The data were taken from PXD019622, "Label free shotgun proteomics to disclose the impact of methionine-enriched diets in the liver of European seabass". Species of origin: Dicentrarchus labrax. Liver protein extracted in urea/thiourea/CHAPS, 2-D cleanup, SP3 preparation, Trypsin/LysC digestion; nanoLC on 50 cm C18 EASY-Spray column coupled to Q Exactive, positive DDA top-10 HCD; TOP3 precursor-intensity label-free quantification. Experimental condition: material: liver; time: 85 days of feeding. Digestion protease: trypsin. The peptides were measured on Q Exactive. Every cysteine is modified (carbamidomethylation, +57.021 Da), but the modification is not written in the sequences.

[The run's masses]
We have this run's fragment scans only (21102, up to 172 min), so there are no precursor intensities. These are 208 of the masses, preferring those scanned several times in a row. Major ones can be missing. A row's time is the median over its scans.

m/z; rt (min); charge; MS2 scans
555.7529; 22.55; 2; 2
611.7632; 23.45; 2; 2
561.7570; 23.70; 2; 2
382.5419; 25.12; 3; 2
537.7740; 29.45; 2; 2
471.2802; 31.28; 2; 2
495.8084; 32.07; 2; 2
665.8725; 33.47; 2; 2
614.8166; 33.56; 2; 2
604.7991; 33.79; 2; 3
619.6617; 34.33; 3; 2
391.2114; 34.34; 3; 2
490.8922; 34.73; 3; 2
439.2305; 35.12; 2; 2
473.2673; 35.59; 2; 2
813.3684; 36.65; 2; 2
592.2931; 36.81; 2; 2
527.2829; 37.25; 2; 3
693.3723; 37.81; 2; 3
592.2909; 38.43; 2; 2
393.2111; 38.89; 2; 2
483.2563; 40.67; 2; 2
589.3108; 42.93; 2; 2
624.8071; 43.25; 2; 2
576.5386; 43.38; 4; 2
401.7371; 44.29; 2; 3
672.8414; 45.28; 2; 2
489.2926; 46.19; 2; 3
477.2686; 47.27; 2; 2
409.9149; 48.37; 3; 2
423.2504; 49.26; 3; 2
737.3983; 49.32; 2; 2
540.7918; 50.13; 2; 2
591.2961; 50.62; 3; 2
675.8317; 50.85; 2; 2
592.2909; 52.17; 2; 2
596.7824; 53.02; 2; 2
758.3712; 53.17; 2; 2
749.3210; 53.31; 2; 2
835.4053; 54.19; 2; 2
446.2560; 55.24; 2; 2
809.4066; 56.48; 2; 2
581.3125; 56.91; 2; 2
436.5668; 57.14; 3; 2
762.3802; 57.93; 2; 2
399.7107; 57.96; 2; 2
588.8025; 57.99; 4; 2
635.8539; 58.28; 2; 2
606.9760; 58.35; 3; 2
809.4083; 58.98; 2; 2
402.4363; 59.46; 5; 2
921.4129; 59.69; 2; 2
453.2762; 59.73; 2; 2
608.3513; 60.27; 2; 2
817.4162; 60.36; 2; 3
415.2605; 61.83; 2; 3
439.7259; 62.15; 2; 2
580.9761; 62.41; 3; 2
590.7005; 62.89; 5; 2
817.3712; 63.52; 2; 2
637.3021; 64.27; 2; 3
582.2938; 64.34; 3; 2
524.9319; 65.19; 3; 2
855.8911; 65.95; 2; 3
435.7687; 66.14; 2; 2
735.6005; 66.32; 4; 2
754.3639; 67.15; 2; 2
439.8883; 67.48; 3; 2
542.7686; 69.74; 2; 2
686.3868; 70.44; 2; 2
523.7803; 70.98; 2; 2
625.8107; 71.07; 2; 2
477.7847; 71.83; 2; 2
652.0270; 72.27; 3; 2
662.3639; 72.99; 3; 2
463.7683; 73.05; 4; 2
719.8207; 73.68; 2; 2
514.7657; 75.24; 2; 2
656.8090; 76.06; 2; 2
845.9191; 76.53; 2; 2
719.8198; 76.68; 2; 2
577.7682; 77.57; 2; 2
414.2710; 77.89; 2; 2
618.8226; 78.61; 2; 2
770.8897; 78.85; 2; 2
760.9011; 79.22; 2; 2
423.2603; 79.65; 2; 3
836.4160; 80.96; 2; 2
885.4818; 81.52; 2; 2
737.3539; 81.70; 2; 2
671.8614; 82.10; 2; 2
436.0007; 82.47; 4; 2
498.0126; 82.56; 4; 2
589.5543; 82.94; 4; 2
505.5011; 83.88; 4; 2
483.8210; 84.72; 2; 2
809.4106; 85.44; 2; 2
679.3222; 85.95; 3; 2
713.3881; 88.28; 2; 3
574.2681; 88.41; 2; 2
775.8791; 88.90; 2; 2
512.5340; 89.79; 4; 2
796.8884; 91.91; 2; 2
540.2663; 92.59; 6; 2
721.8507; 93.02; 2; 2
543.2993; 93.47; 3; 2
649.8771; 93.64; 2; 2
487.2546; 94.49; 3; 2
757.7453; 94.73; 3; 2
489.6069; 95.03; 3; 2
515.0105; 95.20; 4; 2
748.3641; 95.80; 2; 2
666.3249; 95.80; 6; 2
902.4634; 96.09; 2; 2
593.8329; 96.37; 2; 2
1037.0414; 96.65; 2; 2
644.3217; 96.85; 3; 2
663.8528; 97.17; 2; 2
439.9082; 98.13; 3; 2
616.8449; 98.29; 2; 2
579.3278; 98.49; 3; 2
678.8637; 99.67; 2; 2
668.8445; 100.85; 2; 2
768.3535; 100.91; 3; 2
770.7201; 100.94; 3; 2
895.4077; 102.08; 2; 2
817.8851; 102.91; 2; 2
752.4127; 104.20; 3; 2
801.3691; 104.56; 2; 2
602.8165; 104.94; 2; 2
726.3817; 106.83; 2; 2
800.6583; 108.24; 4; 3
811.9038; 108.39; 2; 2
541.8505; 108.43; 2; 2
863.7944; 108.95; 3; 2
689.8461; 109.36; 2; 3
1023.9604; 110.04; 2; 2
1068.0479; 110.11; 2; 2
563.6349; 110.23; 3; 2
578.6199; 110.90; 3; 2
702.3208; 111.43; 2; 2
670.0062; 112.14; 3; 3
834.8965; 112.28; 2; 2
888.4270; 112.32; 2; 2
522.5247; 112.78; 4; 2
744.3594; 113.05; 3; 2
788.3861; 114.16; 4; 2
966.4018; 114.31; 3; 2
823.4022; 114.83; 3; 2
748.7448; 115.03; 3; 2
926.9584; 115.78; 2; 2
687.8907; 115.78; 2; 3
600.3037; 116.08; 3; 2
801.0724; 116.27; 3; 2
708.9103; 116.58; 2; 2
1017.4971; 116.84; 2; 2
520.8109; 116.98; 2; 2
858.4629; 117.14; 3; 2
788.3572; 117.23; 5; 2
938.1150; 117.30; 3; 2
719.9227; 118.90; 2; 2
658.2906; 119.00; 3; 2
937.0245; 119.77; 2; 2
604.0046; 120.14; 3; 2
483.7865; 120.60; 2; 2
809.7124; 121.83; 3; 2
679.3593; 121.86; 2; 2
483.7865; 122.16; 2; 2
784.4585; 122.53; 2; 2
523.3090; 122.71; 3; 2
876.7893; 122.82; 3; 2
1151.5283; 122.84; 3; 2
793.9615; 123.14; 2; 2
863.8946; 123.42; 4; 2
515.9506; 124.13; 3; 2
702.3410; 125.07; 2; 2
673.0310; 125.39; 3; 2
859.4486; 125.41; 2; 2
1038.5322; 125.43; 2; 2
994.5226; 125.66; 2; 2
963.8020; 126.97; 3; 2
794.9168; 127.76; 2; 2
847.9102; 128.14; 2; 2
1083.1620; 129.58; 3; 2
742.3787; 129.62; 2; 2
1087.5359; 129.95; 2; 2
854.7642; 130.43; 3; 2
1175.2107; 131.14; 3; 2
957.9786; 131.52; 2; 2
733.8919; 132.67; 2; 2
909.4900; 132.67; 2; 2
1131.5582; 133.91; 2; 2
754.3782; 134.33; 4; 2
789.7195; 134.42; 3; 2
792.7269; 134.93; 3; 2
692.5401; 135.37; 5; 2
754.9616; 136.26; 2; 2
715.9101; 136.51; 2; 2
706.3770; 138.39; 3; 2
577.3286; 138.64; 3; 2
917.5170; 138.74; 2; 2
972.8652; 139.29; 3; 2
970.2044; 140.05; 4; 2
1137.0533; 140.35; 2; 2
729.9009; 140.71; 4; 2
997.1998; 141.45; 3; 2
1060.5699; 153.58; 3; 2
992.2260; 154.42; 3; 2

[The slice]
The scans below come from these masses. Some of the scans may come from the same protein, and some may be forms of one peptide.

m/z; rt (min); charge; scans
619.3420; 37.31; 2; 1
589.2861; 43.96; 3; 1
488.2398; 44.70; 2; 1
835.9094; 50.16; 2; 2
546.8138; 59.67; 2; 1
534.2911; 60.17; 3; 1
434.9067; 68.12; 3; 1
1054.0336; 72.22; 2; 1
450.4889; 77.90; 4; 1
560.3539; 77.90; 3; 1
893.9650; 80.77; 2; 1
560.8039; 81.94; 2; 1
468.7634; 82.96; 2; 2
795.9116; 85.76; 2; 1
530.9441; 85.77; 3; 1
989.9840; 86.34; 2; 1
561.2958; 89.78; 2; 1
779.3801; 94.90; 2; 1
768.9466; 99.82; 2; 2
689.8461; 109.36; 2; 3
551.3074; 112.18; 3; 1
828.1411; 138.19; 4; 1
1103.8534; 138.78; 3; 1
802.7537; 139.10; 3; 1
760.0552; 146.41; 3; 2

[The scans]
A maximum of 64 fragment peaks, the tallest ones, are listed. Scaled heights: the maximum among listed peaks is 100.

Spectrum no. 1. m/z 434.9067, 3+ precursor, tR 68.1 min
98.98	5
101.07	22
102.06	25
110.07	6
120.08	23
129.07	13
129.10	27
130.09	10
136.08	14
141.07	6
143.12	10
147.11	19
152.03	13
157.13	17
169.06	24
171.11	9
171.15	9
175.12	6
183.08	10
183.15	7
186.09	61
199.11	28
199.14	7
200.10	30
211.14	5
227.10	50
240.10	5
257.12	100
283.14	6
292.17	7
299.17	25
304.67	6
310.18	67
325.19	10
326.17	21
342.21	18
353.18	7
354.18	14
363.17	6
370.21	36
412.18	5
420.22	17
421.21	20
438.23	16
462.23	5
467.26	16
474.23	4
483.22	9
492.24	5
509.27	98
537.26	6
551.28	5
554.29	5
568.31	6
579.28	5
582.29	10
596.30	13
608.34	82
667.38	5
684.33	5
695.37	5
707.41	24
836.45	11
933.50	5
Peak assignments: 147.11 y1; 310.18 y2; 438.23 y3; 509.27 y4; 608.34 y5; 304.67 y5^2+; 707.41 y6; 836.45 y7; 933.50 y8; 186.09 b2; 257.12 b3; 370.21 b4; 467.26 b5; 596.30 b6; 695.37 b7; 129.10 y1-18; 130.09 y1-17; 292.17 y2-18; 420.22 y3-18; 421.21 y3-17; 492.24 y4-17; 169.06 b2-17; 240.10 b3-17; 353.18 b4-17; 579.28 b6-17; 342.21 a4; 568.31 a6; 667.38 a7; 143.12 internal VA-28; 171.11 internal VA; 171.15 internal VV-28; 183.15 internal IP-28; 199.11 internal PE-28; 199.14 internal VV; 200.10 internal QA; 211.14 internal IP; 227.10 internal PE; 299.17 internal VAQ; 326.17 internal PEV; 363.17 internal AQY; 462.23 internal VAQY; 101.07 Imm-Q; 102.06 Imm-E; 136.08 Imm-Y
Putative peptide: GQAIPEVVAQYK
Conf.: almost certain

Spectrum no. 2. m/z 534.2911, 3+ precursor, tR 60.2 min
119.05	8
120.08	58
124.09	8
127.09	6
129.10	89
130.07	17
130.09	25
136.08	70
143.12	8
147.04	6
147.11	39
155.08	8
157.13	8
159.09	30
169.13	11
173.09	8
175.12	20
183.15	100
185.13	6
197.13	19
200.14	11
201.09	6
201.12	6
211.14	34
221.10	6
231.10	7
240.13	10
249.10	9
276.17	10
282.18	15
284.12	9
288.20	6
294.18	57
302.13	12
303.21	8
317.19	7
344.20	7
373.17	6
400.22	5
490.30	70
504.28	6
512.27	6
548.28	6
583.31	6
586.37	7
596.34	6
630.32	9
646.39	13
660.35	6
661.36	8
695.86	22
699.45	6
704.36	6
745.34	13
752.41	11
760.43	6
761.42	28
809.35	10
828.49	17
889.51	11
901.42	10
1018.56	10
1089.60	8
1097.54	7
Peak assignments: 147.11 y1; 294.18 y2; 197.13 y3^2+; 490.30 y4; 646.39 y6; 761.42 y7; 889.51 y8; 1018.56 y9; 1089.60 y10; 660.35 y12^2+; 695.86 y13^2+; 752.41 y14^2+; 211.14 b2; 282.18 b3; 512.27 b5; 583.31 b6; 129.10 y1-18; 130.09 y1-17; 276.17 y2-18; 183.15 a2; 155.08 internal AT-18; 157.13 internal LA-28; 173.09 internal AT; 185.13 internal LA; 201.09 internal EA; 231.10 internal TE; 284.12 internal ATE-18; 302.13 internal ATE; 344.20 internal PVF; 373.17 internal EKD; 400.22 internal KDGV; 120.08 Imm-F
Putative peptide: PLATEAEKDGVPVFK
Conf.: almost certain

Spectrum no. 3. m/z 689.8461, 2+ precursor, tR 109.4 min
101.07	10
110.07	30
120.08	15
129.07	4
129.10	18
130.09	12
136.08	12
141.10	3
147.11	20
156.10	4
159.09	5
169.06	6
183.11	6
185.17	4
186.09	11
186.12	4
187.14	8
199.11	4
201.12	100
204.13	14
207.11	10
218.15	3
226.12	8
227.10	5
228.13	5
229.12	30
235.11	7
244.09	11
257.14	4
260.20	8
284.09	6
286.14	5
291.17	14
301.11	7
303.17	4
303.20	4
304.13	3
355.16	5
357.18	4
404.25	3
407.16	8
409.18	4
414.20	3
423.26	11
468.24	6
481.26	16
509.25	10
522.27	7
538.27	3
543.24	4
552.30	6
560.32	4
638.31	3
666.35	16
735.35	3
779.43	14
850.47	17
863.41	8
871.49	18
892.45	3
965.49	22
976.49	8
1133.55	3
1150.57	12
Peak assignments: 147.11 y1; 260.20 y2; 423.26 y3; 552.30 y4; 666.35 y5; 779.43 y6; 850.47 y7; 965.49 y8; 1150.57 y10; 229.12 b2; 286.14 b3; 414.20 b4; 129.10 y1-18; 130.09 y1-17; 538.27 y9-18^2+; 1133.55 y10-17; 201.12 a2; 186.09 internal GQ; 228.13 internal LN; 244.09 internal QD; 301.11 internal GQD; 357.18 internal LNE; 407.16 internal NEY; 101.07 Imm-Q; 136.08 Imm-Y
Putative peptide: DLGQDALNEYLK
Conf.: almost certain

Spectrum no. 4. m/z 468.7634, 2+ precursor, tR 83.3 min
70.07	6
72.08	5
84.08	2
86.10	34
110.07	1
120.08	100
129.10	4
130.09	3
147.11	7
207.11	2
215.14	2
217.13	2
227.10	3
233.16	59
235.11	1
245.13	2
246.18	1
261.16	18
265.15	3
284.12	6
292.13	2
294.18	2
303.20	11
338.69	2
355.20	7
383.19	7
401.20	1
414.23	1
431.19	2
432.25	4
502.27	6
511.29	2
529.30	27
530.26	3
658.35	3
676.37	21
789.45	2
Peak assignments: 147.11 y1; 246.18 y2; 303.20 y3; 432.25 y4; 529.30 y5; 265.15 y5^2+; 676.37 y6; 338.69 y6^2+; 789.45 y7; 261.16 b2; 129.10 y1-18; 130.09 y1-17; 414.23 y4-18; 511.29 y5-18; 658.35 y6-18; 233.16 a2; 217.13 internal FP-28; 227.10 internal PE; 245.13 internal FP; 284.12 internal PEG; 383.19 internal PEGV; 431.19 internal FPEG; 70.07 Imm-P; 72.08 Imm-V; 84.08 Imm-K-17; 86.10 Imm-L/I; 120.08 Imm-F
Putative peptide: FLFPEGVK
Conf.: almost certain

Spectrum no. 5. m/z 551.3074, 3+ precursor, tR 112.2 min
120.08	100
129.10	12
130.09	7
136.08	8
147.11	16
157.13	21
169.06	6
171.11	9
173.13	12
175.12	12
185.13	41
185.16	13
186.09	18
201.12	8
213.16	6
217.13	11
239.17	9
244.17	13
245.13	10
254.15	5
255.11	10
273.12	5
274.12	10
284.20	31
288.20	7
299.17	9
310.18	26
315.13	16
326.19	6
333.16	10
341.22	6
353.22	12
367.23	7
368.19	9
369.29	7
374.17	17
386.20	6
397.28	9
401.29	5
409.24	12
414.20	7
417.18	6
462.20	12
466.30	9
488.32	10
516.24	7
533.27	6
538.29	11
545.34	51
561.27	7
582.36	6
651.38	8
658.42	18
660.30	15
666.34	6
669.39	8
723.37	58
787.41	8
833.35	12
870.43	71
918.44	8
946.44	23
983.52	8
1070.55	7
Peak assignments: 147.11 y1; 310.18 y2; 409.24 y3; 538.29 y4; 666.34 y5; 723.37 y6; 870.43 y7; 983.52 y8; 1070.55 y9; 185.13 b2; 284.20 b3; 397.28 b4; 582.36 b6; 669.39 b7; 129.10 y1-18; 130.09 y1-17; 651.38 b7-18; 157.13 a2; 369.29 a4; 171.11 internal AV; 173.13 internal SL-28; 185.16 internal VI-28; 186.09 internal GQ; 201.12 internal SL; 213.16 internal VI; 255.11 internal GQS-18; 273.12 internal GQS; 299.17 internal IGQ; 315.13 internal GQE; 333.16 internal FGQ; 341.22 internal AVIG; 386.20 internal IGQS; 414.20 internal GQEV; 462.20 internal FGQE; 120.08 Imm-F; 136.08 Imm-Y
Putative peptide: IAVIGQSLFGQEVYK
Conf.: almost certain

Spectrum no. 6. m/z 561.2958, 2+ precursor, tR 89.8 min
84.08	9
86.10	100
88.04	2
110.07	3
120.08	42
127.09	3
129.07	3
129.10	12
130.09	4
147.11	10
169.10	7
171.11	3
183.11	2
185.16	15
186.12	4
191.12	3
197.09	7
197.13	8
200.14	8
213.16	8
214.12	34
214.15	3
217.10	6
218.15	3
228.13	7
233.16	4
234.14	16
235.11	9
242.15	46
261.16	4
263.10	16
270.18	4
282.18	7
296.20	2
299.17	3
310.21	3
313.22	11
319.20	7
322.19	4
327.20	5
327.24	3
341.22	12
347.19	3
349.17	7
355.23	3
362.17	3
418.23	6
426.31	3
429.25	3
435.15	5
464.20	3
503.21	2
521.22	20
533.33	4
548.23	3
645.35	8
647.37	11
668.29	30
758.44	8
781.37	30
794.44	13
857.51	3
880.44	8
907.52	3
Peak assignments: 147.11 y1; 234.14 y2; 349.17 y3; 464.20 y4; 521.22 y5; 668.29 y6; 781.37 y7; 880.44 y8; 129.07 b2; 242.15 b3; 341.22 b4; 129.10 y1-18; 130.09 y1-17; 503.21 y5-18; 214.15 a3; 313.22 a4; 171.11 internal GL; 185.16 internal LV-28; 213.16 internal LV; 233.16 internal LF-28; 261.16 internal LF; 270.18 internal GLV; 435.15 internal FGN(deam)D; 84.08 Imm-K-17; 86.10 Imm-L/I; 88.04 Imm-D; 120.08 Imm-F
Putative peptide: AGLVLFGN(deam)DSK
Conf.: almost certain

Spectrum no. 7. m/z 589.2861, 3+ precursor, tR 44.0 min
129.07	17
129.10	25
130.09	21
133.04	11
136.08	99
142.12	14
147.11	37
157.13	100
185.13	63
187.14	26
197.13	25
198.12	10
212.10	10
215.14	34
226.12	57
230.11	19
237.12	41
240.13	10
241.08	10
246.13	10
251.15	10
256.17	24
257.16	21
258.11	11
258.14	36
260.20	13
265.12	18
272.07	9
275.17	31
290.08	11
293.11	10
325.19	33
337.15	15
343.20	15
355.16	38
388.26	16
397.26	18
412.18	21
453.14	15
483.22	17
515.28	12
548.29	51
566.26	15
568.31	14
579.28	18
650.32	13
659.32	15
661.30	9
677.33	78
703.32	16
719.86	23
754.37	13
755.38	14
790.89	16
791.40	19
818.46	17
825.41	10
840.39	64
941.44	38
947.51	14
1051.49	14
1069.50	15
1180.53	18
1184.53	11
Peak assignments: 147.11 y1; 275.17 y2; 388.26 y3; 548.29 y4; 677.33 y5; 840.39 y6; 941.44 y7; 1069.50 y9; 215.14 b2; 343.20 b3; 568.31 b5; 754.37 b7; 825.41 b8; 129.10 y1-18; 130.09 y1-17; 257.16 y2-18; 258.14 y2-17; 659.32 y5-18; 412.18 y6-17^2+; 1051.49 y9-18; 1180.53 y10-18; 703.32 y12-18^2+; 197.13 b2-18; 325.19 b3-18; 187.14 a2; 129.07 internal GA; 198.12 internal QP-28; 212.10 internal TQ-18; 226.12 internal QP; 230.11 internal TQ; 237.12 internal TY-28; 258.11 internal QE; 265.12 internal TY; 272.07 internal EC-18; 290.08 internal EC; 293.11 internal YE; 337.15 internal PQE-18; 355.16 internal PQE; 453.14 internal YEC; 483.22 internal QPQE; 133.04 Imm-C(cam); 136.08 Imm-Y
Putative peptide: ITQPQEGATYECIQK
Conf.: almost certain
Probably co-isolated: ALAAGGYDVEHNAVHIK (3+), giving 185.13 b2; 256.17 b3; 260.20 y2; 397.26 y3; 818.46 y7; 947.51 y8

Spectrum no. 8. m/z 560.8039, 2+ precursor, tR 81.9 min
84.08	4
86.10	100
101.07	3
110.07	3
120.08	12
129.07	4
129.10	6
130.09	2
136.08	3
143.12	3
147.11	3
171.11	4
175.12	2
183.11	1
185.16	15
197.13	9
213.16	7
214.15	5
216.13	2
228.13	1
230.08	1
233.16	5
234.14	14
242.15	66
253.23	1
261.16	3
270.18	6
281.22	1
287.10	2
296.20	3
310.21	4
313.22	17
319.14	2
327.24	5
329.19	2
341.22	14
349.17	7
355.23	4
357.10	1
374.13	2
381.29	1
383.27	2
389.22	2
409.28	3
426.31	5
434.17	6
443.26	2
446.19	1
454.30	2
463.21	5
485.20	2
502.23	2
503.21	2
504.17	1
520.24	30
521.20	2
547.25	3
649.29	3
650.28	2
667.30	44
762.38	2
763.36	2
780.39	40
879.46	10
Against scan 6, this peptide measures about 0.98 Da lighter. Shared peaks include scan 6's b2, b3, b4, y1, y2 and y3. Moved by the same mass: scan 6's y4 to 463.21, y5 to 520.24, y6 to 667.30, y7 to 780.39, y8 to 879.46.
Peak assignments: 147.11 y1; 234.14 y2; 349.17 y3; 463.21 y4; 520.24 y5; 667.30 y6; 780.39 y7; 879.46 y8; 129.07 b2; 242.15 b3; 341.22 b4; 454.30 b5; 129.10 y1-18; 130.09 y1-17; 216.13 y2-18; 446.19 y4-17; 502.23 y5-18; 503.21 y5-17; 649.29 y6-18; 650.28 y6-17; 762.38 y7-18; 763.36 y7-17; 101.07 a2; 214.15 a3; 313.22 a4; 426.31 a5; 143.12 internal GL-28; 171.11 internal GL; 185.16 internal LV-28; 213.16 internal LV; 230.08 internal ND; 233.16 internal LF-28; 261.16 internal LF; 270.18 internal GLV; 287.10 internal GND; 319.14 internal FGN; 374.13 internal GNDS; 383.27 internal GLVL; 434.17 internal FGND; 84.08 Imm-K-17; 86.10 Imm-L/I; 120.08 Imm-F
Putative peptide: AGLVLFGNDSK
Conf.: almost certain

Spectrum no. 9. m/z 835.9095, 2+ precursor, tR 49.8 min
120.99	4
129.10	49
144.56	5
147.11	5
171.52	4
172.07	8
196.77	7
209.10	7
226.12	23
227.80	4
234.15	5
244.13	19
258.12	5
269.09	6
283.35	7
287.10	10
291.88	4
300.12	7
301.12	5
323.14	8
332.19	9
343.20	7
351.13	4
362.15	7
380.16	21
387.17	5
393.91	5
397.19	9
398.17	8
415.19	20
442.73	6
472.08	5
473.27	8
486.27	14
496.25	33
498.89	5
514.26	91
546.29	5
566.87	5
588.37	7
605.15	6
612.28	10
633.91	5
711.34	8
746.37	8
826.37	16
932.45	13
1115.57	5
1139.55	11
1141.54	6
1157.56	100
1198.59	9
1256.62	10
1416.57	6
Peak assignments: 147.11 y1; 332.19 y3; 546.29 y5; 746.37 y7; 932.45 y8; 1157.56 y11; 1256.62 y12; 172.07 b2; 287.10 b3; 415.19 b4; 514.26 b5; 129.10 y1-18; 1139.55 y11-18; 269.09 b3-18; 397.19 b4-18; 398.17 b4-17; 496.25 b5-18; 486.27 a5; 226.12 internal PGA; 244.13 internal DK; 258.12 internal AW; 301.12 internal DGQ; 343.20 internal DKV; 387.17 internal WAE; 612.28 internal PGAWAE
Putative peptide: GNDKVPGAWAEVDGQK
Conf.: almost certain

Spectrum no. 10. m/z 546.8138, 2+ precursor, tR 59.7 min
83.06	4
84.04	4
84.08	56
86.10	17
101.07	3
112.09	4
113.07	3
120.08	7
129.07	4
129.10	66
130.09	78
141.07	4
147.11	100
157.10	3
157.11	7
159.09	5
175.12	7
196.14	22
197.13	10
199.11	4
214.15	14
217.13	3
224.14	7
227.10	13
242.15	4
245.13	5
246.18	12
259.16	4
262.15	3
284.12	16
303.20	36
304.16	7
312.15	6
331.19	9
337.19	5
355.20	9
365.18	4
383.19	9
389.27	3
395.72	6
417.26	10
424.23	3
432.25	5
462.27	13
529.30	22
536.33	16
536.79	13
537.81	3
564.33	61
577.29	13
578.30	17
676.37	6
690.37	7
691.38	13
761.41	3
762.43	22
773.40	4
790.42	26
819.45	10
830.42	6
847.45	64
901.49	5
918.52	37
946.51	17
Against scan 4, this peptide measures about 156.10 Da heavier. The peaks in common include scan 4's y1, y2, y3, y4, y5 and y6. Moved by the same mass: that scan's b2 to 417.26 (b3 here).
Peak assignments: 147.11 y1; 246.18 y2; 303.20 y3; 432.25 y4; 529.30 y5; 676.37 y6; 417.26 b3; 564.33 b4; 331.19 b5^2+; 790.42 b6; 395.72 b6^2+; 847.45 b7; 424.23 b7^2+; 946.51 b8; 129.10 y1-18; 130.09 y1-17; 773.40 b6-17; 830.42 b7-17; 389.27 a3; 536.33 a4; 762.43 a6; 819.45 a7; 918.52 a8; 537.81 parent-18^2+; 157.10 internal GV; 199.11 internal PE-28; 217.13 internal FP-28; 227.10 internal PE; 245.13 internal FP; 284.12 internal PEG; 383.19 internal PEGV; 84.04 Imm-E-18; 84.08 Imm-K-17; 86.10 Imm-L/I; 112.09 Imm-R-17; 120.08 Imm-F
Putative peptide: RFLFPEGVK
Conf.: almost certain

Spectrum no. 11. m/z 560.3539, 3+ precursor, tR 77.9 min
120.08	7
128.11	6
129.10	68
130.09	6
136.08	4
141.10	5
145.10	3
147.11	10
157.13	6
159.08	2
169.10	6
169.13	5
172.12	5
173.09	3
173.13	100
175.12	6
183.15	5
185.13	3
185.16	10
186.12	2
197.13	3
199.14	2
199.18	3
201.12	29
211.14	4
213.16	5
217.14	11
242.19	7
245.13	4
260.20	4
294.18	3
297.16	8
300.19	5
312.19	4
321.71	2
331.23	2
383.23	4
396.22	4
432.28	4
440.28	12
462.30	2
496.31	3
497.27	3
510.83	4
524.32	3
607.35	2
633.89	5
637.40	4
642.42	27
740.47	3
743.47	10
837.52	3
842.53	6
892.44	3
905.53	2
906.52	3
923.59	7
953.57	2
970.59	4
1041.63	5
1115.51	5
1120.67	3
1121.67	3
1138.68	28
Peak assignments: 147.11 y1; 260.20 y2; 331.23 y3; 432.28 y4; 642.42 y6; 321.71 y6^2+; 743.47 y7; 842.53 y8; 970.59 y9; 1041.63 y10; 1138.68 y11; 633.89 y12^2+; 201.12 b2; 300.19 b3; 837.52 b8; 129.10 y1-18; 130.09 y1-17; 242.19 y2-18; 953.57 y9-17; 1120.67 y11-18; 173.13 a2; 141.10 internal PA-28; 145.10 internal TA-28; 157.13 internal AL-28; 169.10 internal PA; 173.09 internal TA; 183.15 internal PL-28; 185.13 internal AL; 185.16 internal VL-28; 199.14 internal VV; 211.14 internal PL; 213.16 internal VL; 294.18 internal TPL-18; 297.16 internal PAQ; 312.19 internal TPL; 383.23 internal PLTA; 396.22 internal PAQV; 496.31 internal PLTAL; 497.27 internal PAQVT; 1121.67 y11-18 13C
Putative peptide: TVVLKPAQVTPLTALK
Conf.: almost certain

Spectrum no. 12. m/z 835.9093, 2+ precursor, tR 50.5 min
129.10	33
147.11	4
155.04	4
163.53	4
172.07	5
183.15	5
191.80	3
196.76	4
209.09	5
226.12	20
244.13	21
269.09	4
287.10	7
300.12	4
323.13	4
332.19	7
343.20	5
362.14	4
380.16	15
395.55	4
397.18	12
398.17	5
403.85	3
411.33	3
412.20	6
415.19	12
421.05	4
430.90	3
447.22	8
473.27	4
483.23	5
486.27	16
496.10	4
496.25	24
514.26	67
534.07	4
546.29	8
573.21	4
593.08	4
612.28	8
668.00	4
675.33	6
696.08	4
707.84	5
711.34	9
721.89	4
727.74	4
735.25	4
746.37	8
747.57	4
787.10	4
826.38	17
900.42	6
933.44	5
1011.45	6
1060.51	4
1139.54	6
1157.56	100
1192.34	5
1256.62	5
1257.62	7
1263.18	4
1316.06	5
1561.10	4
The same precursor as scan 9. The peaks in common include scan 9's b4, b5, y1, y3, y5, y7, y11 and y12.
Peak assignments: 147.11 y1; 332.19 y3; 447.22 y4; 546.29 y5; 675.33 y6; 746.37 y7; 1060.51 y10; 1157.56 y11; 1256.62 y12; 172.07 b2; 287.10 b3; 415.19 b4; 514.26 b5; 129.10 y1-18; 1139.54 y11-18; 155.04 b2-17; 269.09 b3-18; 397.18 b4-18; 398.17 b4-17; 496.25 b5-18; 486.27 a5; 226.12 internal PGA; 244.13 internal DK; 343.20 internal DKV; 412.20 internal PGAW; 483.23 internal PGAWA; 612.28 internal PGAWAE; 1257.62 y12 13C
Putative peptide: GNDKVPGAWAEVDGQK
Conf.: almost certain

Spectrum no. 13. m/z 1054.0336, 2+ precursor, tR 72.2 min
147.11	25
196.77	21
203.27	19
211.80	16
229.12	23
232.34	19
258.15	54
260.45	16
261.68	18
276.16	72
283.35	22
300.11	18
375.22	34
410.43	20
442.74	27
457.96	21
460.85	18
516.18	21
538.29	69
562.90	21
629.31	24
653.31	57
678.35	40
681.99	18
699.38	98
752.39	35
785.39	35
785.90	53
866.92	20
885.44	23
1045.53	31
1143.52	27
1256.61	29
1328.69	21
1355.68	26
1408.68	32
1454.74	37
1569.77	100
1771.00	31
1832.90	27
Peak assignments: 147.11 y1; 276.16 y2; 375.22 y3; 538.29 y4; 653.31 y5; 752.39 y6; 1408.68 y12; 699.38 b6; 885.44 b8; 1143.52 b10; 1256.61 b11; 1355.68 b12; 678.35 b12^2+; 1454.74 b13; 1569.77 b14; 785.39 b14^2+; 866.92 b15^2+; 258.15 y2-18; 229.12 internal VE; 785.90 b14^2+ 13C
Putative peptide: KLRGEDGEEELVVDYVEK
Conf.: almost certain

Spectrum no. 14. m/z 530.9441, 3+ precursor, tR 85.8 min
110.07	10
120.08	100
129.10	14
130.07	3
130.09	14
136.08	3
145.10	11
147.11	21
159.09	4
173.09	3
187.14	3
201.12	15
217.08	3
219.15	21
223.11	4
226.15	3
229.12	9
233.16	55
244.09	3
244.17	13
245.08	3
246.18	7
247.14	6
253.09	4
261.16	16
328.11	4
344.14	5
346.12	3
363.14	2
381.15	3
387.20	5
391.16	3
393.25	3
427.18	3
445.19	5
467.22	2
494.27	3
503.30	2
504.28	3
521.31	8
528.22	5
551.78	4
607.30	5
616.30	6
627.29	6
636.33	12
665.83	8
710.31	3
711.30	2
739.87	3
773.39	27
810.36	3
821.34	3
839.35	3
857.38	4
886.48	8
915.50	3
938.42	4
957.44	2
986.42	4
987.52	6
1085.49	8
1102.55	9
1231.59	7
Peak assignments: 147.11 y1; 246.18 y2; 393.25 y3; 521.31 y4; 636.33 y5; 773.39 y6; 387.20 y6^2+; 886.48 y7; 987.52 y8; 494.27 y8^2+; 1102.55 y9; 551.78 y9^2+; 1231.59 y10; 616.30 y10^2+; 665.83 y11^2+; 261.16 b2; 129.10 y1-18; 130.09 y1-17; 503.30 y4-18; 504.28 y4-17; 607.30 y10-18^2+; 233.16 a2; 201.12 internal VE-28; 217.08 internal DT; 219.15 internal FV-28; 229.12 internal VE; 244.09 internal DQ; 245.08 internal ED; 247.14 internal FV; 253.09 internal HD; 328.11 internal EDT-18; 344.14 internal VED; 346.12 internal EDT; 381.15 internal HDQ; 391.16 internal DQF; 445.19 internal VEDT; 467.22 internal DTIH; 528.22 internal HDQF; 110.07 Imm-H; 120.08 Imm-F
Putative peptide: LFVEDTIHDQFVK
Conf.: almost certain

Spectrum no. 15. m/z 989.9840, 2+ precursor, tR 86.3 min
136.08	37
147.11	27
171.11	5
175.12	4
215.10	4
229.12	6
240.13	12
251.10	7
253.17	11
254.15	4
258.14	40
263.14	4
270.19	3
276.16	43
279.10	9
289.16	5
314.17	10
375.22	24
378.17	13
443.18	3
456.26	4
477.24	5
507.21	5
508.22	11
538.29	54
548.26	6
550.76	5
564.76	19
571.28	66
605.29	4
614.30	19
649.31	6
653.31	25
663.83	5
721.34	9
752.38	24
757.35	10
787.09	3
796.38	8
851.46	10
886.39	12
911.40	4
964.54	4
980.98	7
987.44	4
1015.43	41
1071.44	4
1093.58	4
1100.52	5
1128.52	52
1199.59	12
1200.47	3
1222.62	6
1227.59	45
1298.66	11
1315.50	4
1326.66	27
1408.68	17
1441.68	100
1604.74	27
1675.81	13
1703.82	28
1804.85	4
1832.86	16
Compared with scan 13, the neutral mass is about 128.10 Da lighter. Shared peaks include scan 13's y1, y2, y3, y4, y5, y6 and y12. Moved by the same mass: that scan's b6 to 571.28 (b5 here), b8 to 757.35 (b7 here), b10 to 1015.43 (b9 here), b11 to 1128.52 (b10 here), b12 to 1227.59 (b11 here).
Peak assignments: 147.11 y1; 276.16 y2; 375.22 y3; 538.29 y4; 653.31 y5; 752.38 y6; 851.46 y7; 964.54 y8; 1093.58 y9; 1222.62 y10; 1408.68 y12; 270.19 b2; 456.26 b4; 571.28 b5; 757.35 b7; 886.39 b8; 1015.43 b9; 508.22 b9^2+; 1128.52 b10; 564.76 b10^2+; 1227.59 b11; 614.30 b11^2+; 1326.66 b12; 663.83 b12^2+; 1441.68 b13; 721.34 b13^2+; 1604.74 b14; 1703.82 b15; 1832.86 b16; 258.14 y2-18; 253.17 b2-17; 605.29 b11-18^2+; 987.44 a9; 1100.52 a10; 1199.59 a11; 1298.66 a12; 1675.81 a15; 1804.85 a16; 980.98 parent-18^2+; 215.10 internal VD; 229.12 internal VE; 251.10 internal DY-28; 263.14 internal YV; 279.10 internal DY; 314.17 internal VVD; 378.17 internal VDY; 477.24 internal VVDY; 507.21 internal DYVE; 136.08 Imm-Y
Putative peptide: LRGEDGEEELVVDYVEK
Conf.: almost certain

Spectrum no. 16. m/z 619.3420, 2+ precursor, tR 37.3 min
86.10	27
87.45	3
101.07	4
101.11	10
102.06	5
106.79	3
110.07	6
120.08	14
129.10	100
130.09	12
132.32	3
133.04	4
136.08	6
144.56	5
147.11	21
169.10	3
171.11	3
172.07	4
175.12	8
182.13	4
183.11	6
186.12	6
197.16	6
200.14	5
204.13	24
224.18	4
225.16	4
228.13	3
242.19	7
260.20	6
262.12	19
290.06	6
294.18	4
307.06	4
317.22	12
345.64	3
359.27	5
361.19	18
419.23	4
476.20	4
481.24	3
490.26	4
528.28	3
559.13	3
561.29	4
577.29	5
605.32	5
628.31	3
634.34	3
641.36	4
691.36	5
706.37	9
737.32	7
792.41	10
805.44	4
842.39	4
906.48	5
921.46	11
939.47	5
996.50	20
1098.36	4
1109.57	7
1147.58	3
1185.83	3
Peak assignments: 147.11 y1; 204.13 y2; 317.22 y3; 634.34 y6; 691.36 y7; 939.47 y9; 996.50 y10; 1109.57 y11; 242.19 b2; 921.46 b9; 129.10 y1-18; 130.09 y1-17; 186.12 y2-18; 224.18 b2-18; 225.16 b2-17; 101.11 a1; 419.23 internal LGFT; 86.10 Imm-L/I; 102.06 Imm-E; 120.08 Imm-F
Putative peptide: KLGFTGSTEIGK
Conf.: almost certain

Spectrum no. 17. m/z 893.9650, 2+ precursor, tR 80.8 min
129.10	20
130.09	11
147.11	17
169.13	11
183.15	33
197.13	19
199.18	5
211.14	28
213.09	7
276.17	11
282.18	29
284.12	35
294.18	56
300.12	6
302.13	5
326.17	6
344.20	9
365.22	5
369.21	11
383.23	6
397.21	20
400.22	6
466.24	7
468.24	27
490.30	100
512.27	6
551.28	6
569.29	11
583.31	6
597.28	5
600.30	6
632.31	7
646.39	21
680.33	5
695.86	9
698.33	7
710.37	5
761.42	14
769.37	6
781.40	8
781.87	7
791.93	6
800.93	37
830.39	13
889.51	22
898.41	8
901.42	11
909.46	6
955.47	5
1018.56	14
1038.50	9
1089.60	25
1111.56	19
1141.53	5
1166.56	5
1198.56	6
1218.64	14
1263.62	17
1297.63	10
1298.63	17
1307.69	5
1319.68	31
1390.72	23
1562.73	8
Relative to scan 2, the neutral mass is about 186.06 Da heavier. Shared peaks include that scan's y2, y4, y6, y7, y8, y9, y10 and y13^2+. Shifted by that mass: scan 2's b2 to 397.21 (b4 here), b3 to 468.24 (b5 here), b5 to 698.33 (b7 here), b6 to 769.37 (b8 here).
Peak assignments: 147.11 y1; 294.18 y2; 490.30 y4; 646.39 y6; 761.42 y7; 889.51 y8; 1018.56 y9; 1089.60 y10; 1218.64 y11; 1319.68 y12; 1390.72 y13; 695.86 y13^2+; 800.93 y15^2+; 284.12 b3; 397.21 b4; 468.24 b5; 569.29 b6; 698.33 b7; 769.37 b8; 898.41 b9; 1141.53 b11; 1198.56 b12; 1297.63 b13; 129.10 y1-18; 130.09 y1-17; 276.17 y2-18; 791.93 y15-18^2+; 551.28 b6-18; 680.33 b7-18; 369.21 a4; 169.13 internal VP-28; 183.15 internal PL-28; 197.13 internal VP; 211.14 internal PL; 213.09 internal DP; 282.18 internal PLA; 302.13 internal ATE; 326.17 internal DPL; 344.20 internal PVF; 383.23 internal PLAT; 400.22 internal KDGV; 512.27 internal PLATE; 583.31 internal PLATEA; 1298.63 b13 13C
Putative peptide: ADPLATEAEKDGVPVFK
Conf.: almost certain

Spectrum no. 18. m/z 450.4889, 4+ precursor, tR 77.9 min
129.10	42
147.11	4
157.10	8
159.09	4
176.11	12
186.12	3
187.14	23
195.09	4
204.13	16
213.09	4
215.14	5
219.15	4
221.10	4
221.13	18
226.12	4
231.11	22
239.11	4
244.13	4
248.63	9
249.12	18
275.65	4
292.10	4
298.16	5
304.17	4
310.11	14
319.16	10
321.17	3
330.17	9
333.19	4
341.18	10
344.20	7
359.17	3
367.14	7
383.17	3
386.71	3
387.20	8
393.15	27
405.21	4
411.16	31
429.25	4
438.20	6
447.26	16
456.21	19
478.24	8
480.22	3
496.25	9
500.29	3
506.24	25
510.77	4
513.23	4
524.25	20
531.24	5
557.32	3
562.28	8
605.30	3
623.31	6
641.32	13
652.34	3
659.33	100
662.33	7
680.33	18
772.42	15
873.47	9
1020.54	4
Peak assignments: 147.11 y1; 204.13 y2; 319.16 y3; 447.26 y4; 562.28 y5; 659.33 y6; 330.17 y6^2+; 772.42 y7; 386.71 y7^2+; 873.47 y8; 1020.54 y9; 510.77 y9^2+; 310.11 b3; 411.16 b4; 524.25 b5; 623.31 b6; 680.33 b7; 129.10 y1-18; 186.12 y2-18; 429.25 y4-18; 641.32 y6-18; 321.17 y6-18^2+; 292.10 b3-18; 393.15 b4-18; 506.24 b5-18; 605.30 b6-18; 662.33 b7-18; 383.17 a4; 496.25 a5; 652.34 a7; 157.10 internal VG; 187.14 internal TI-28; 195.09 internal GH; 213.09 internal PD; 215.14 internal TI; 221.10 internal HT-18; 221.13 internal FT-28; 231.11 internal FT-18; 239.11 internal HT; 244.13 internal DK; 249.12 internal FT; 304.17 internal GVF; 341.18 internal PDK; 405.21 internal GVFT; 456.21 internal PDKD; 513.23 internal PDKDG
Putative peptide: DGHTIVGVFTIPDKDGK
Conf.: almost certain

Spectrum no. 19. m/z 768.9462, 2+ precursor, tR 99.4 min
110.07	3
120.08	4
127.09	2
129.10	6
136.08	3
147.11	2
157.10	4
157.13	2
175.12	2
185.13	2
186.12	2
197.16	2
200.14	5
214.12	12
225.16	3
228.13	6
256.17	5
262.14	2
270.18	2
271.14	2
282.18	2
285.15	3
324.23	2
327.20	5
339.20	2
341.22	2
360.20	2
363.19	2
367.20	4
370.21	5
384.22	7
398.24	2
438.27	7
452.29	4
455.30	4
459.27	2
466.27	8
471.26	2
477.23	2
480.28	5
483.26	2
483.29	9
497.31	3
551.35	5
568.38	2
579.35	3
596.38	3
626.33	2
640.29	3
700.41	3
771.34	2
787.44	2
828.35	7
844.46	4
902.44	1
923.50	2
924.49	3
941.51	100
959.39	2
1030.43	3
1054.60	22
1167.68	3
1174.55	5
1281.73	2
Peak assignments: 175.12 y1; 360.20 y3; 459.27 y4; 700.41 y7; 787.44 y8; 844.46 y9; 941.51 y10; 471.26 y10^2+; 1054.60 y11; 1167.68 y12; 1281.73 y13; 157.10 b2; 256.17 b3; 370.21 b4; 483.29 b5; 596.38 b6; 923.50 y10-18; 924.49 y10-17; 466.27 b5-17; 579.35 b6-17; 129.10 a2; 455.30 a5; 568.38 a6; 157.13 internal AL-28; 185.13 internal AL; 186.12 internal VN-28; 200.14 internal NI-28; 214.12 internal VN; 228.13 internal NI; 270.18 internal LVG; 285.15 internal VGQ; 324.23 internal ILP; 327.20 internal VNI; 341.22 internal NIL; 398.24 internal LVGQ; 438.27 internal NILP; 483.26 internal PGSGAL
Putative peptide: GVVNILPGSGALVGQR
Conf.: almost certain

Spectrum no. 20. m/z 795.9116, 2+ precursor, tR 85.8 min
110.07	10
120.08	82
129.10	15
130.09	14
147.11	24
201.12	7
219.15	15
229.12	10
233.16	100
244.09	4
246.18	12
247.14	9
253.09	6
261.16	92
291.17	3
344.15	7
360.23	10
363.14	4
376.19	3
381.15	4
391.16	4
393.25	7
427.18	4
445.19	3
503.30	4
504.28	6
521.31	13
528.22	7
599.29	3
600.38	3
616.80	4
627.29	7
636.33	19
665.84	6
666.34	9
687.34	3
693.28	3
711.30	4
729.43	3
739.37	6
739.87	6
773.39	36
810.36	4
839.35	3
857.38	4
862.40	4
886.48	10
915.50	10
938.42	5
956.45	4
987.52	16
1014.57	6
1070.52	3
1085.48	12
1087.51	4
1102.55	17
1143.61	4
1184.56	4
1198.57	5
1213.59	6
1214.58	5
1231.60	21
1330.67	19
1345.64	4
The same neutral mass as scan 14, in a different charge state and at about the same time. The peaks in common include that scan's y4, y5, y6, y7, y8, y9, y10 and y11^2+.
Peak assignments: 147.11 y1; 246.18 y2; 393.25 y3; 521.31 y4; 636.33 y5; 773.39 y6; 886.48 y7; 987.52 y8; 1102.55 y9; 1231.60 y10; 1330.67 y11; 665.84 y11^2+; 739.37 y12^2+; 261.16 b2; 360.23 b3; 1070.52 b9; 1198.57 b10; 1345.64 b11; 129.10 y1-18; 130.09 y1-17; 503.30 y4-18; 504.28 y4-17; 1213.59 y10-18; 1214.58 y10-17; 687.34 b6-18; 233.16 a2; 201.12 internal VE-28; 219.15 internal FV-28; 229.12 internal VE; 244.09 internal DQ; 247.14 internal FV; 253.09 internal HD; 344.15 internal VED; 376.19 internal FVE; 381.15 internal HDQ; 391.16 internal DQF; 445.19 internal VEDT; 528.22 internal HDQF; 110.07 Imm-H; 120.08 Imm-F; 666.34 y11^2+ 13C; 739.87 y12^2+ 13C
Putative peptide: LFVEDTIHDQFVK
Conf.: almost certain

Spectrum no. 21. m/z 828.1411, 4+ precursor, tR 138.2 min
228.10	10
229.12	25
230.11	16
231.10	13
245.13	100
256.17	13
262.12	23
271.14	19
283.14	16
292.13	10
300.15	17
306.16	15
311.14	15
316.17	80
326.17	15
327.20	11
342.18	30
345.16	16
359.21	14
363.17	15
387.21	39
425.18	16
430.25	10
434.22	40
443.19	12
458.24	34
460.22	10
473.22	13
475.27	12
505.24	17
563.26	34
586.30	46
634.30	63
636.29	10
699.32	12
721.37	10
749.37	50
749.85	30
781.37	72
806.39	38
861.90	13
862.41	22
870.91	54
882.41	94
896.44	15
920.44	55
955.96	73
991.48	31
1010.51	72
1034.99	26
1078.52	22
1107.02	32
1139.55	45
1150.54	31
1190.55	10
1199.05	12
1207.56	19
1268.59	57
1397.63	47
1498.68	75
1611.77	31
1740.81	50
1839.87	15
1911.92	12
Peak assignments: 306.16 y2; 434.22 y3; 563.26 y4; 634.30 y5; 781.37 y6; 882.41 y7; 1010.51 y8; 1139.55 y9; 1268.59 y10; 1397.63 y11; 699.32 y11^2+; 1498.68 y12; 749.85 y12^2+; 1611.77 y13; 806.39 y13^2+; 1740.81 y14; 870.91 y14^2+; 1839.87 y15; 920.44 y15^2+; 955.96 y16^2+; 991.48 y17^2+; 1034.99 y18^2+; 1078.52 y19^2+; 1107.02 y20^2+; 1150.54 y21^2+; 1207.56 y22^2+; 245.13 b2; 316.17 b3; 387.21 b4; 458.24 b5; 586.30 b6; 749.37 b7; 896.44 b8; 861.90 y14-18^2+; 1199.05 y22-17^2+; 359.21 a4; 430.25 a5; 721.37 a7; 229.12 internal VE; 230.11 internal SAA; 231.10 internal TE; 256.17 internal IAA; 262.12 internal FN; 271.14 internal AAQ; 283.14 internal YF-28; 292.13 internal QY; 300.15 internal AVE; 311.14 internal YF; 327.20 internal IAAA; 342.18 internal AAAQ; 363.17 internal AQY; 425.18 internal YFN; 473.22 internal ELTE; 862.41 y14-18^2+ 13C
Putative peptide: MIAAAQYFNSGSSAAVELTEEEKTFAEQMR
Conf.: almost certain

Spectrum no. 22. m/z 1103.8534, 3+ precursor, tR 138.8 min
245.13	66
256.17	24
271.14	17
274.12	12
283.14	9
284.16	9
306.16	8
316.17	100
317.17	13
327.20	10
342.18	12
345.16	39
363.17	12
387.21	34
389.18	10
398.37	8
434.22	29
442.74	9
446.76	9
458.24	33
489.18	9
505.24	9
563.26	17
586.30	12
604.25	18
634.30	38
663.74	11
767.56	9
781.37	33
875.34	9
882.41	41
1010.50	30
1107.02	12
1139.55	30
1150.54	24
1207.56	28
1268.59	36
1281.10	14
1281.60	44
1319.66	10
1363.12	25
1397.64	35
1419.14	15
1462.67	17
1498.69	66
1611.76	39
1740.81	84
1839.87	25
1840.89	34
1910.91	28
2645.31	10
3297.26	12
Same neutral mass as scan 21, at another charge. The peaks in common include that scan's y11, y12, y13, y14, y15, y20^2+, y21^2+ and y22^2+.
Peak assignments: 306.16 y2; 434.22 y3; 563.26 y4; 634.30 y5; 781.37 y6; 882.41 y7; 1010.50 y8; 1139.55 y9; 1268.59 y10; 1397.64 y11; 1498.69 y12; 1611.76 y13; 1740.81 y14; 1839.87 y15; 1910.91 y16; 1107.02 y20^2+; 1150.54 y21^2+; 1207.56 y22^2+; 1281.10 y23^2+; 245.13 b2; 316.17 b3; 387.21 b4; 458.24 b5; 586.30 b6; 256.17 internal IAA; 271.14 internal AAQ; 327.20 internal IAAA; 342.18 internal AAAQ; 363.17 internal AQY; 489.18 internal TEEE; 1840.89 y15 13C
Putative peptide: MIAAAQYFNSGSSAAVELTEEEKTFAEQMR
Conf.: almost certain

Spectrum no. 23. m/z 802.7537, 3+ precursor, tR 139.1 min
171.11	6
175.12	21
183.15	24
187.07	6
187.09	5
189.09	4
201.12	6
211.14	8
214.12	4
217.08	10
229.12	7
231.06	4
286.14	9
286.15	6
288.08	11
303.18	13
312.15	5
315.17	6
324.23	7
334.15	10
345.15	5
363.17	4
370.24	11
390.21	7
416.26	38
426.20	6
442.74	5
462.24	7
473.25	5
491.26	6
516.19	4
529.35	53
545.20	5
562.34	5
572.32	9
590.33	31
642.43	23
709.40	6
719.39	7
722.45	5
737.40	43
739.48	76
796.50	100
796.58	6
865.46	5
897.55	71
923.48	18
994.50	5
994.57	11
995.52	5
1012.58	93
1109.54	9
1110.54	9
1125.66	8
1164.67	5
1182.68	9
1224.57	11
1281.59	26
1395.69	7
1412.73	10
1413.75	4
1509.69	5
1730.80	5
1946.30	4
Peak assignments: 175.12 y1; 303.18 y2; 416.26 y3; 529.35 y4; 642.43 y5; 739.48 y6; 370.24 y6^2+; 796.50 y7; 897.55 y8; 1012.58 y9; 1125.66 y10; 1182.68 y11; 1412.73 y13; 390.21 b4; 491.26 b5; 590.33 b6; 737.40 b7; 923.48 b8; 1109.54 b10; 1224.57 b11; 1281.59 b12; 1509.69 b14; 286.15 y2-17; 722.45 y6-17; 994.57 y9-18; 1164.67 y11-18; 473.25 b5-18; 572.32 b6-18; 719.39 b7-18; 562.34 a6; 709.40 a7; 171.11 internal GL; 183.15 internal PI-28; 187.07 internal AD; 189.09 internal DT-28; 201.12 internal TV; 211.14 internal PI; 217.08 internal DT; 229.12 internal LD; 231.06 internal DD; 286.14 internal DGL; 288.08 internal DDG; 324.23 internal PIL; 334.15 internal FW; 363.17 internal GGFT; 1110.54 b10 13C
Putative peptide: KGGFTVFWADDGLDTGPILLQR
Conf.: almost certain

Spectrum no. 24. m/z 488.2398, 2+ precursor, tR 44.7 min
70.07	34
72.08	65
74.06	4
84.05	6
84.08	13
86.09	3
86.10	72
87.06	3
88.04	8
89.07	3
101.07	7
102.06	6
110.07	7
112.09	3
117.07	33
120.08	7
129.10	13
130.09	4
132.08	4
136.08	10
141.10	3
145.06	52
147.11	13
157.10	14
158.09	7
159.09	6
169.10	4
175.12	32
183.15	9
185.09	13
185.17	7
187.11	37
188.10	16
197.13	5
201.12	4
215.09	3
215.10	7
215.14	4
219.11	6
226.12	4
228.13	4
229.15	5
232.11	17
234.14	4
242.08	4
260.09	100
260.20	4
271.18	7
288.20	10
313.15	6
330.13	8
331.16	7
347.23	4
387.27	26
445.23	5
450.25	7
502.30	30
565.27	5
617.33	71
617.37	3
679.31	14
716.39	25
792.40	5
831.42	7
Peak assignments: 175.12 y1; 288.20 y2; 387.27 y3; 502.30 y4; 617.33 y5; 716.39 y6; 831.42 y7; 145.06 b2; 260.09 b3; 158.09 y1-17; 271.18 y2-17; 242.08 b3-18; 117.07 a2; 187.11 internal DV-28; 215.10 internal DV; 330.13 internal DVD; 72.08 Imm-V; 86.10 Imm-L/I; 88.04 Imm-D; 112.09 Imm-R-17
Putative peptide: SGDVDDVLR
Conf.: almost certain

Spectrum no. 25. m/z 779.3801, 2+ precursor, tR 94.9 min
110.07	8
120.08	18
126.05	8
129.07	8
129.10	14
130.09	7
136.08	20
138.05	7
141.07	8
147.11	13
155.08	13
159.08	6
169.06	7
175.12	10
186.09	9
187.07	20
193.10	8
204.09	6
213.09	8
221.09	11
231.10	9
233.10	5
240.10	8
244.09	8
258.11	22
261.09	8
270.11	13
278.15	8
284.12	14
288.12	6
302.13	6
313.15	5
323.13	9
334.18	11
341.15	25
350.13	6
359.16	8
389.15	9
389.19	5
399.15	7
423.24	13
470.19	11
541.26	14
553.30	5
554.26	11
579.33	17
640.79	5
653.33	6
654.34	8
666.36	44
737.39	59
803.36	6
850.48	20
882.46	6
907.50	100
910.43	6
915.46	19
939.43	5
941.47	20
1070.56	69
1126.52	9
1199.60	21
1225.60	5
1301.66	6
Peak assignments: 175.12 y1; 423.24 y3; 579.33 y5; 666.36 y6; 737.39 y7; 850.48 y8; 907.50 y9; 1070.56 y10; 1199.60 y11; 187.07 b2; 258.11 b3; 359.16 b4; 169.06 b2-18; 240.10 b3-18; 341.15 b4-18; 470.19 b5-18; 803.36 b8-18; 159.08 a2; 193.10 internal YG-28; 213.09 internal TE-18; 221.09 internal YG; 231.10 internal TE; 270.11 internal N(deam)AT-18; 284.12 internal ATE-18; 288.12 internal N(deam)AT; 302.13 internal ATE; 334.18 internal YGL; 350.13 internal EYG; 120.08 Imm-F; 136.08 Imm-Y
Putative peptide: AN(deam)ATEYGLASGVFTR
Conf.: almost certain

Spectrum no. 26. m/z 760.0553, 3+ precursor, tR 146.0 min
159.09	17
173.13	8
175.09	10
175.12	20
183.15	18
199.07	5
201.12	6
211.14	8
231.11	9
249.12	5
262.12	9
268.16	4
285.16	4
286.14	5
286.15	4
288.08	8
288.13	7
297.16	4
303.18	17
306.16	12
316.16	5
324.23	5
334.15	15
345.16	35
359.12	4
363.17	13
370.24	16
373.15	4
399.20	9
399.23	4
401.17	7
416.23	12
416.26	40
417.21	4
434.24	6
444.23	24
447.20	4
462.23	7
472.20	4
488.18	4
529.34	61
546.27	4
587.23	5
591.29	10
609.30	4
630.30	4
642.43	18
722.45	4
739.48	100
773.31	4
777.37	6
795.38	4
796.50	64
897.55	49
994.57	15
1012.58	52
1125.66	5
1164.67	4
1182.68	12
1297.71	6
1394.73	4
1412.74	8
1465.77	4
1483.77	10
Against scan 23, this peptide measures about 128.10 Da lighter. The peaks in common include scan 23's y6, y6^2+, y7, y8, y9, y10, y11 and y13. Moved by the same mass: scan 23's b4 to 262.12 (b3 here), b5 to 363.17 (b4 here), b6 to 462.23 (b5 here), b7 to 609.30 (b6 here), b8 to 795.38 (b7 here).
Peak assignments: 175.12 y1; 303.18 y2; 416.26 y3; 529.34 y4; 642.43 y5; 739.48 y6; 370.24 y6^2+; 796.50 y7; 897.55 y8; 1012.58 y9; 1125.66 y10; 1182.68 y11; 1297.71 y12; 1412.74 y13; 1483.77 y14; 262.12 b3; 363.17 b4; 462.23 b5; 609.30 b6; 795.38 b7; 286.15 y2-17; 399.23 y3-17; 722.45 y6-17; 994.57 y9-18; 1164.67 y11-18; 1394.73 y13-18; 1465.77 y14-18; 345.16 b4-18; 444.23 b5-18; 591.29 b6-18; 777.37 b7-18; 434.24 a5; 173.13 internal TV-28; 183.15 internal PI-28; 201.12 internal TV; 211.14 internal PI; 231.11 internal FT-18; 249.12 internal FT; 268.16 internal GPI; 286.14 internal DGL; 288.08 internal DDG; 306.16 internal FW-28; 324.23 internal PIL; 334.15 internal FW; 359.12 internal ADDG; 373.15 internal WAD; 401.17 internal DDGL; 488.18 internal WADD; 159.09 Imm-W
Putative peptide: GGFTVFWADDGLDTGPILLQR
Conf.: almost certain

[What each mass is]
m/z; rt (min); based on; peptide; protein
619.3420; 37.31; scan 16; KLGFTGSTEIGK; aldh1l1
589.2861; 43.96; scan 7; ITQPQEGATYECIQK; aldh1l1
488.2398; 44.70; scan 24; SGDVDDVLR; aldh1l1
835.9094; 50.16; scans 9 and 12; GNDKVPGAWAEVDGQK; aldh1l1
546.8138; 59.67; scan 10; RFLFPEGVK; aldh1l1
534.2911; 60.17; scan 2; PLATEAEKDGVPVFK; aldh1l1
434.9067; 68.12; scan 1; GQAIPEVVAQYK; aldh1l1
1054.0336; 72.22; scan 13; KLRGEDGEEELVVDYVEK; aldh1l1
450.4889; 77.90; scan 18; DGHTIVGVFTIPDKDGK; aldh1l1
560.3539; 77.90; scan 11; TVVLKPAQVTPLTALK; aldh1l1
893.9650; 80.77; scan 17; ADPLATEAEKDGVPVFK; aldh1l1
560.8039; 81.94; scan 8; AGLVLFGNDSK; aldh1l1
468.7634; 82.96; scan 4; FLFPEGVK; aldh1l1
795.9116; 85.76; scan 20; LFVEDTIHDQFVK; aldh1l1
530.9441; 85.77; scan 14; LFVEDTIHDQFVK; aldh1l1
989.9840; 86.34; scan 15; LRGEDGEEELVVDYVEK; aldh1l1
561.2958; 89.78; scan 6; AGLVLFGN(deam)DSK; aldh1l1
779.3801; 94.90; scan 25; AN(deam)ATEYGLASGVFTR; aldh1l1
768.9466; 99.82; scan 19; GVVNILPGSGALVGQR; aldh1l1
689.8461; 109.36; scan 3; DLGQDALNEYLK; aldh1l1
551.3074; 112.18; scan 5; IAVIGQSLFGQEVYK; aldh1l1
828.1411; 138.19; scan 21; MIAAAQYFNSGSSAAVELTEEEKTFAEQMR; aldh1l1
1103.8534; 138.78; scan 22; MIAAAQYFNSGSSAAVELTEEEKTFAEQMR; aldh1l1
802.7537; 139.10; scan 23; KGGFTVFWADDGLDTGPILLQR; aldh1l1
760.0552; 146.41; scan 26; GGFTVFWADDGLDTGPILLQR; aldh1l1

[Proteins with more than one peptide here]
- Scans 1, 2, 3, 4, 5, 6, 7, 8, 9, 10, 11, 12, 13, 14, 15, 16, 17, 18, 19, 20, 21, 22, 23, 24, 25 and 26: 22 peptides of 10-formyltetrahydrofolate dehydrogenase (aldh1l1, A0A8P4KKV0). These scans cover residues 3-17, 22-55, 63-74, 129-150, 166-174, 191-205, 226-241, 274-284, 298-327, 393-410, 592-607, 620-635, 644-655, 712-724, 816-824, 826-840 and 882-893 of its 901 residues.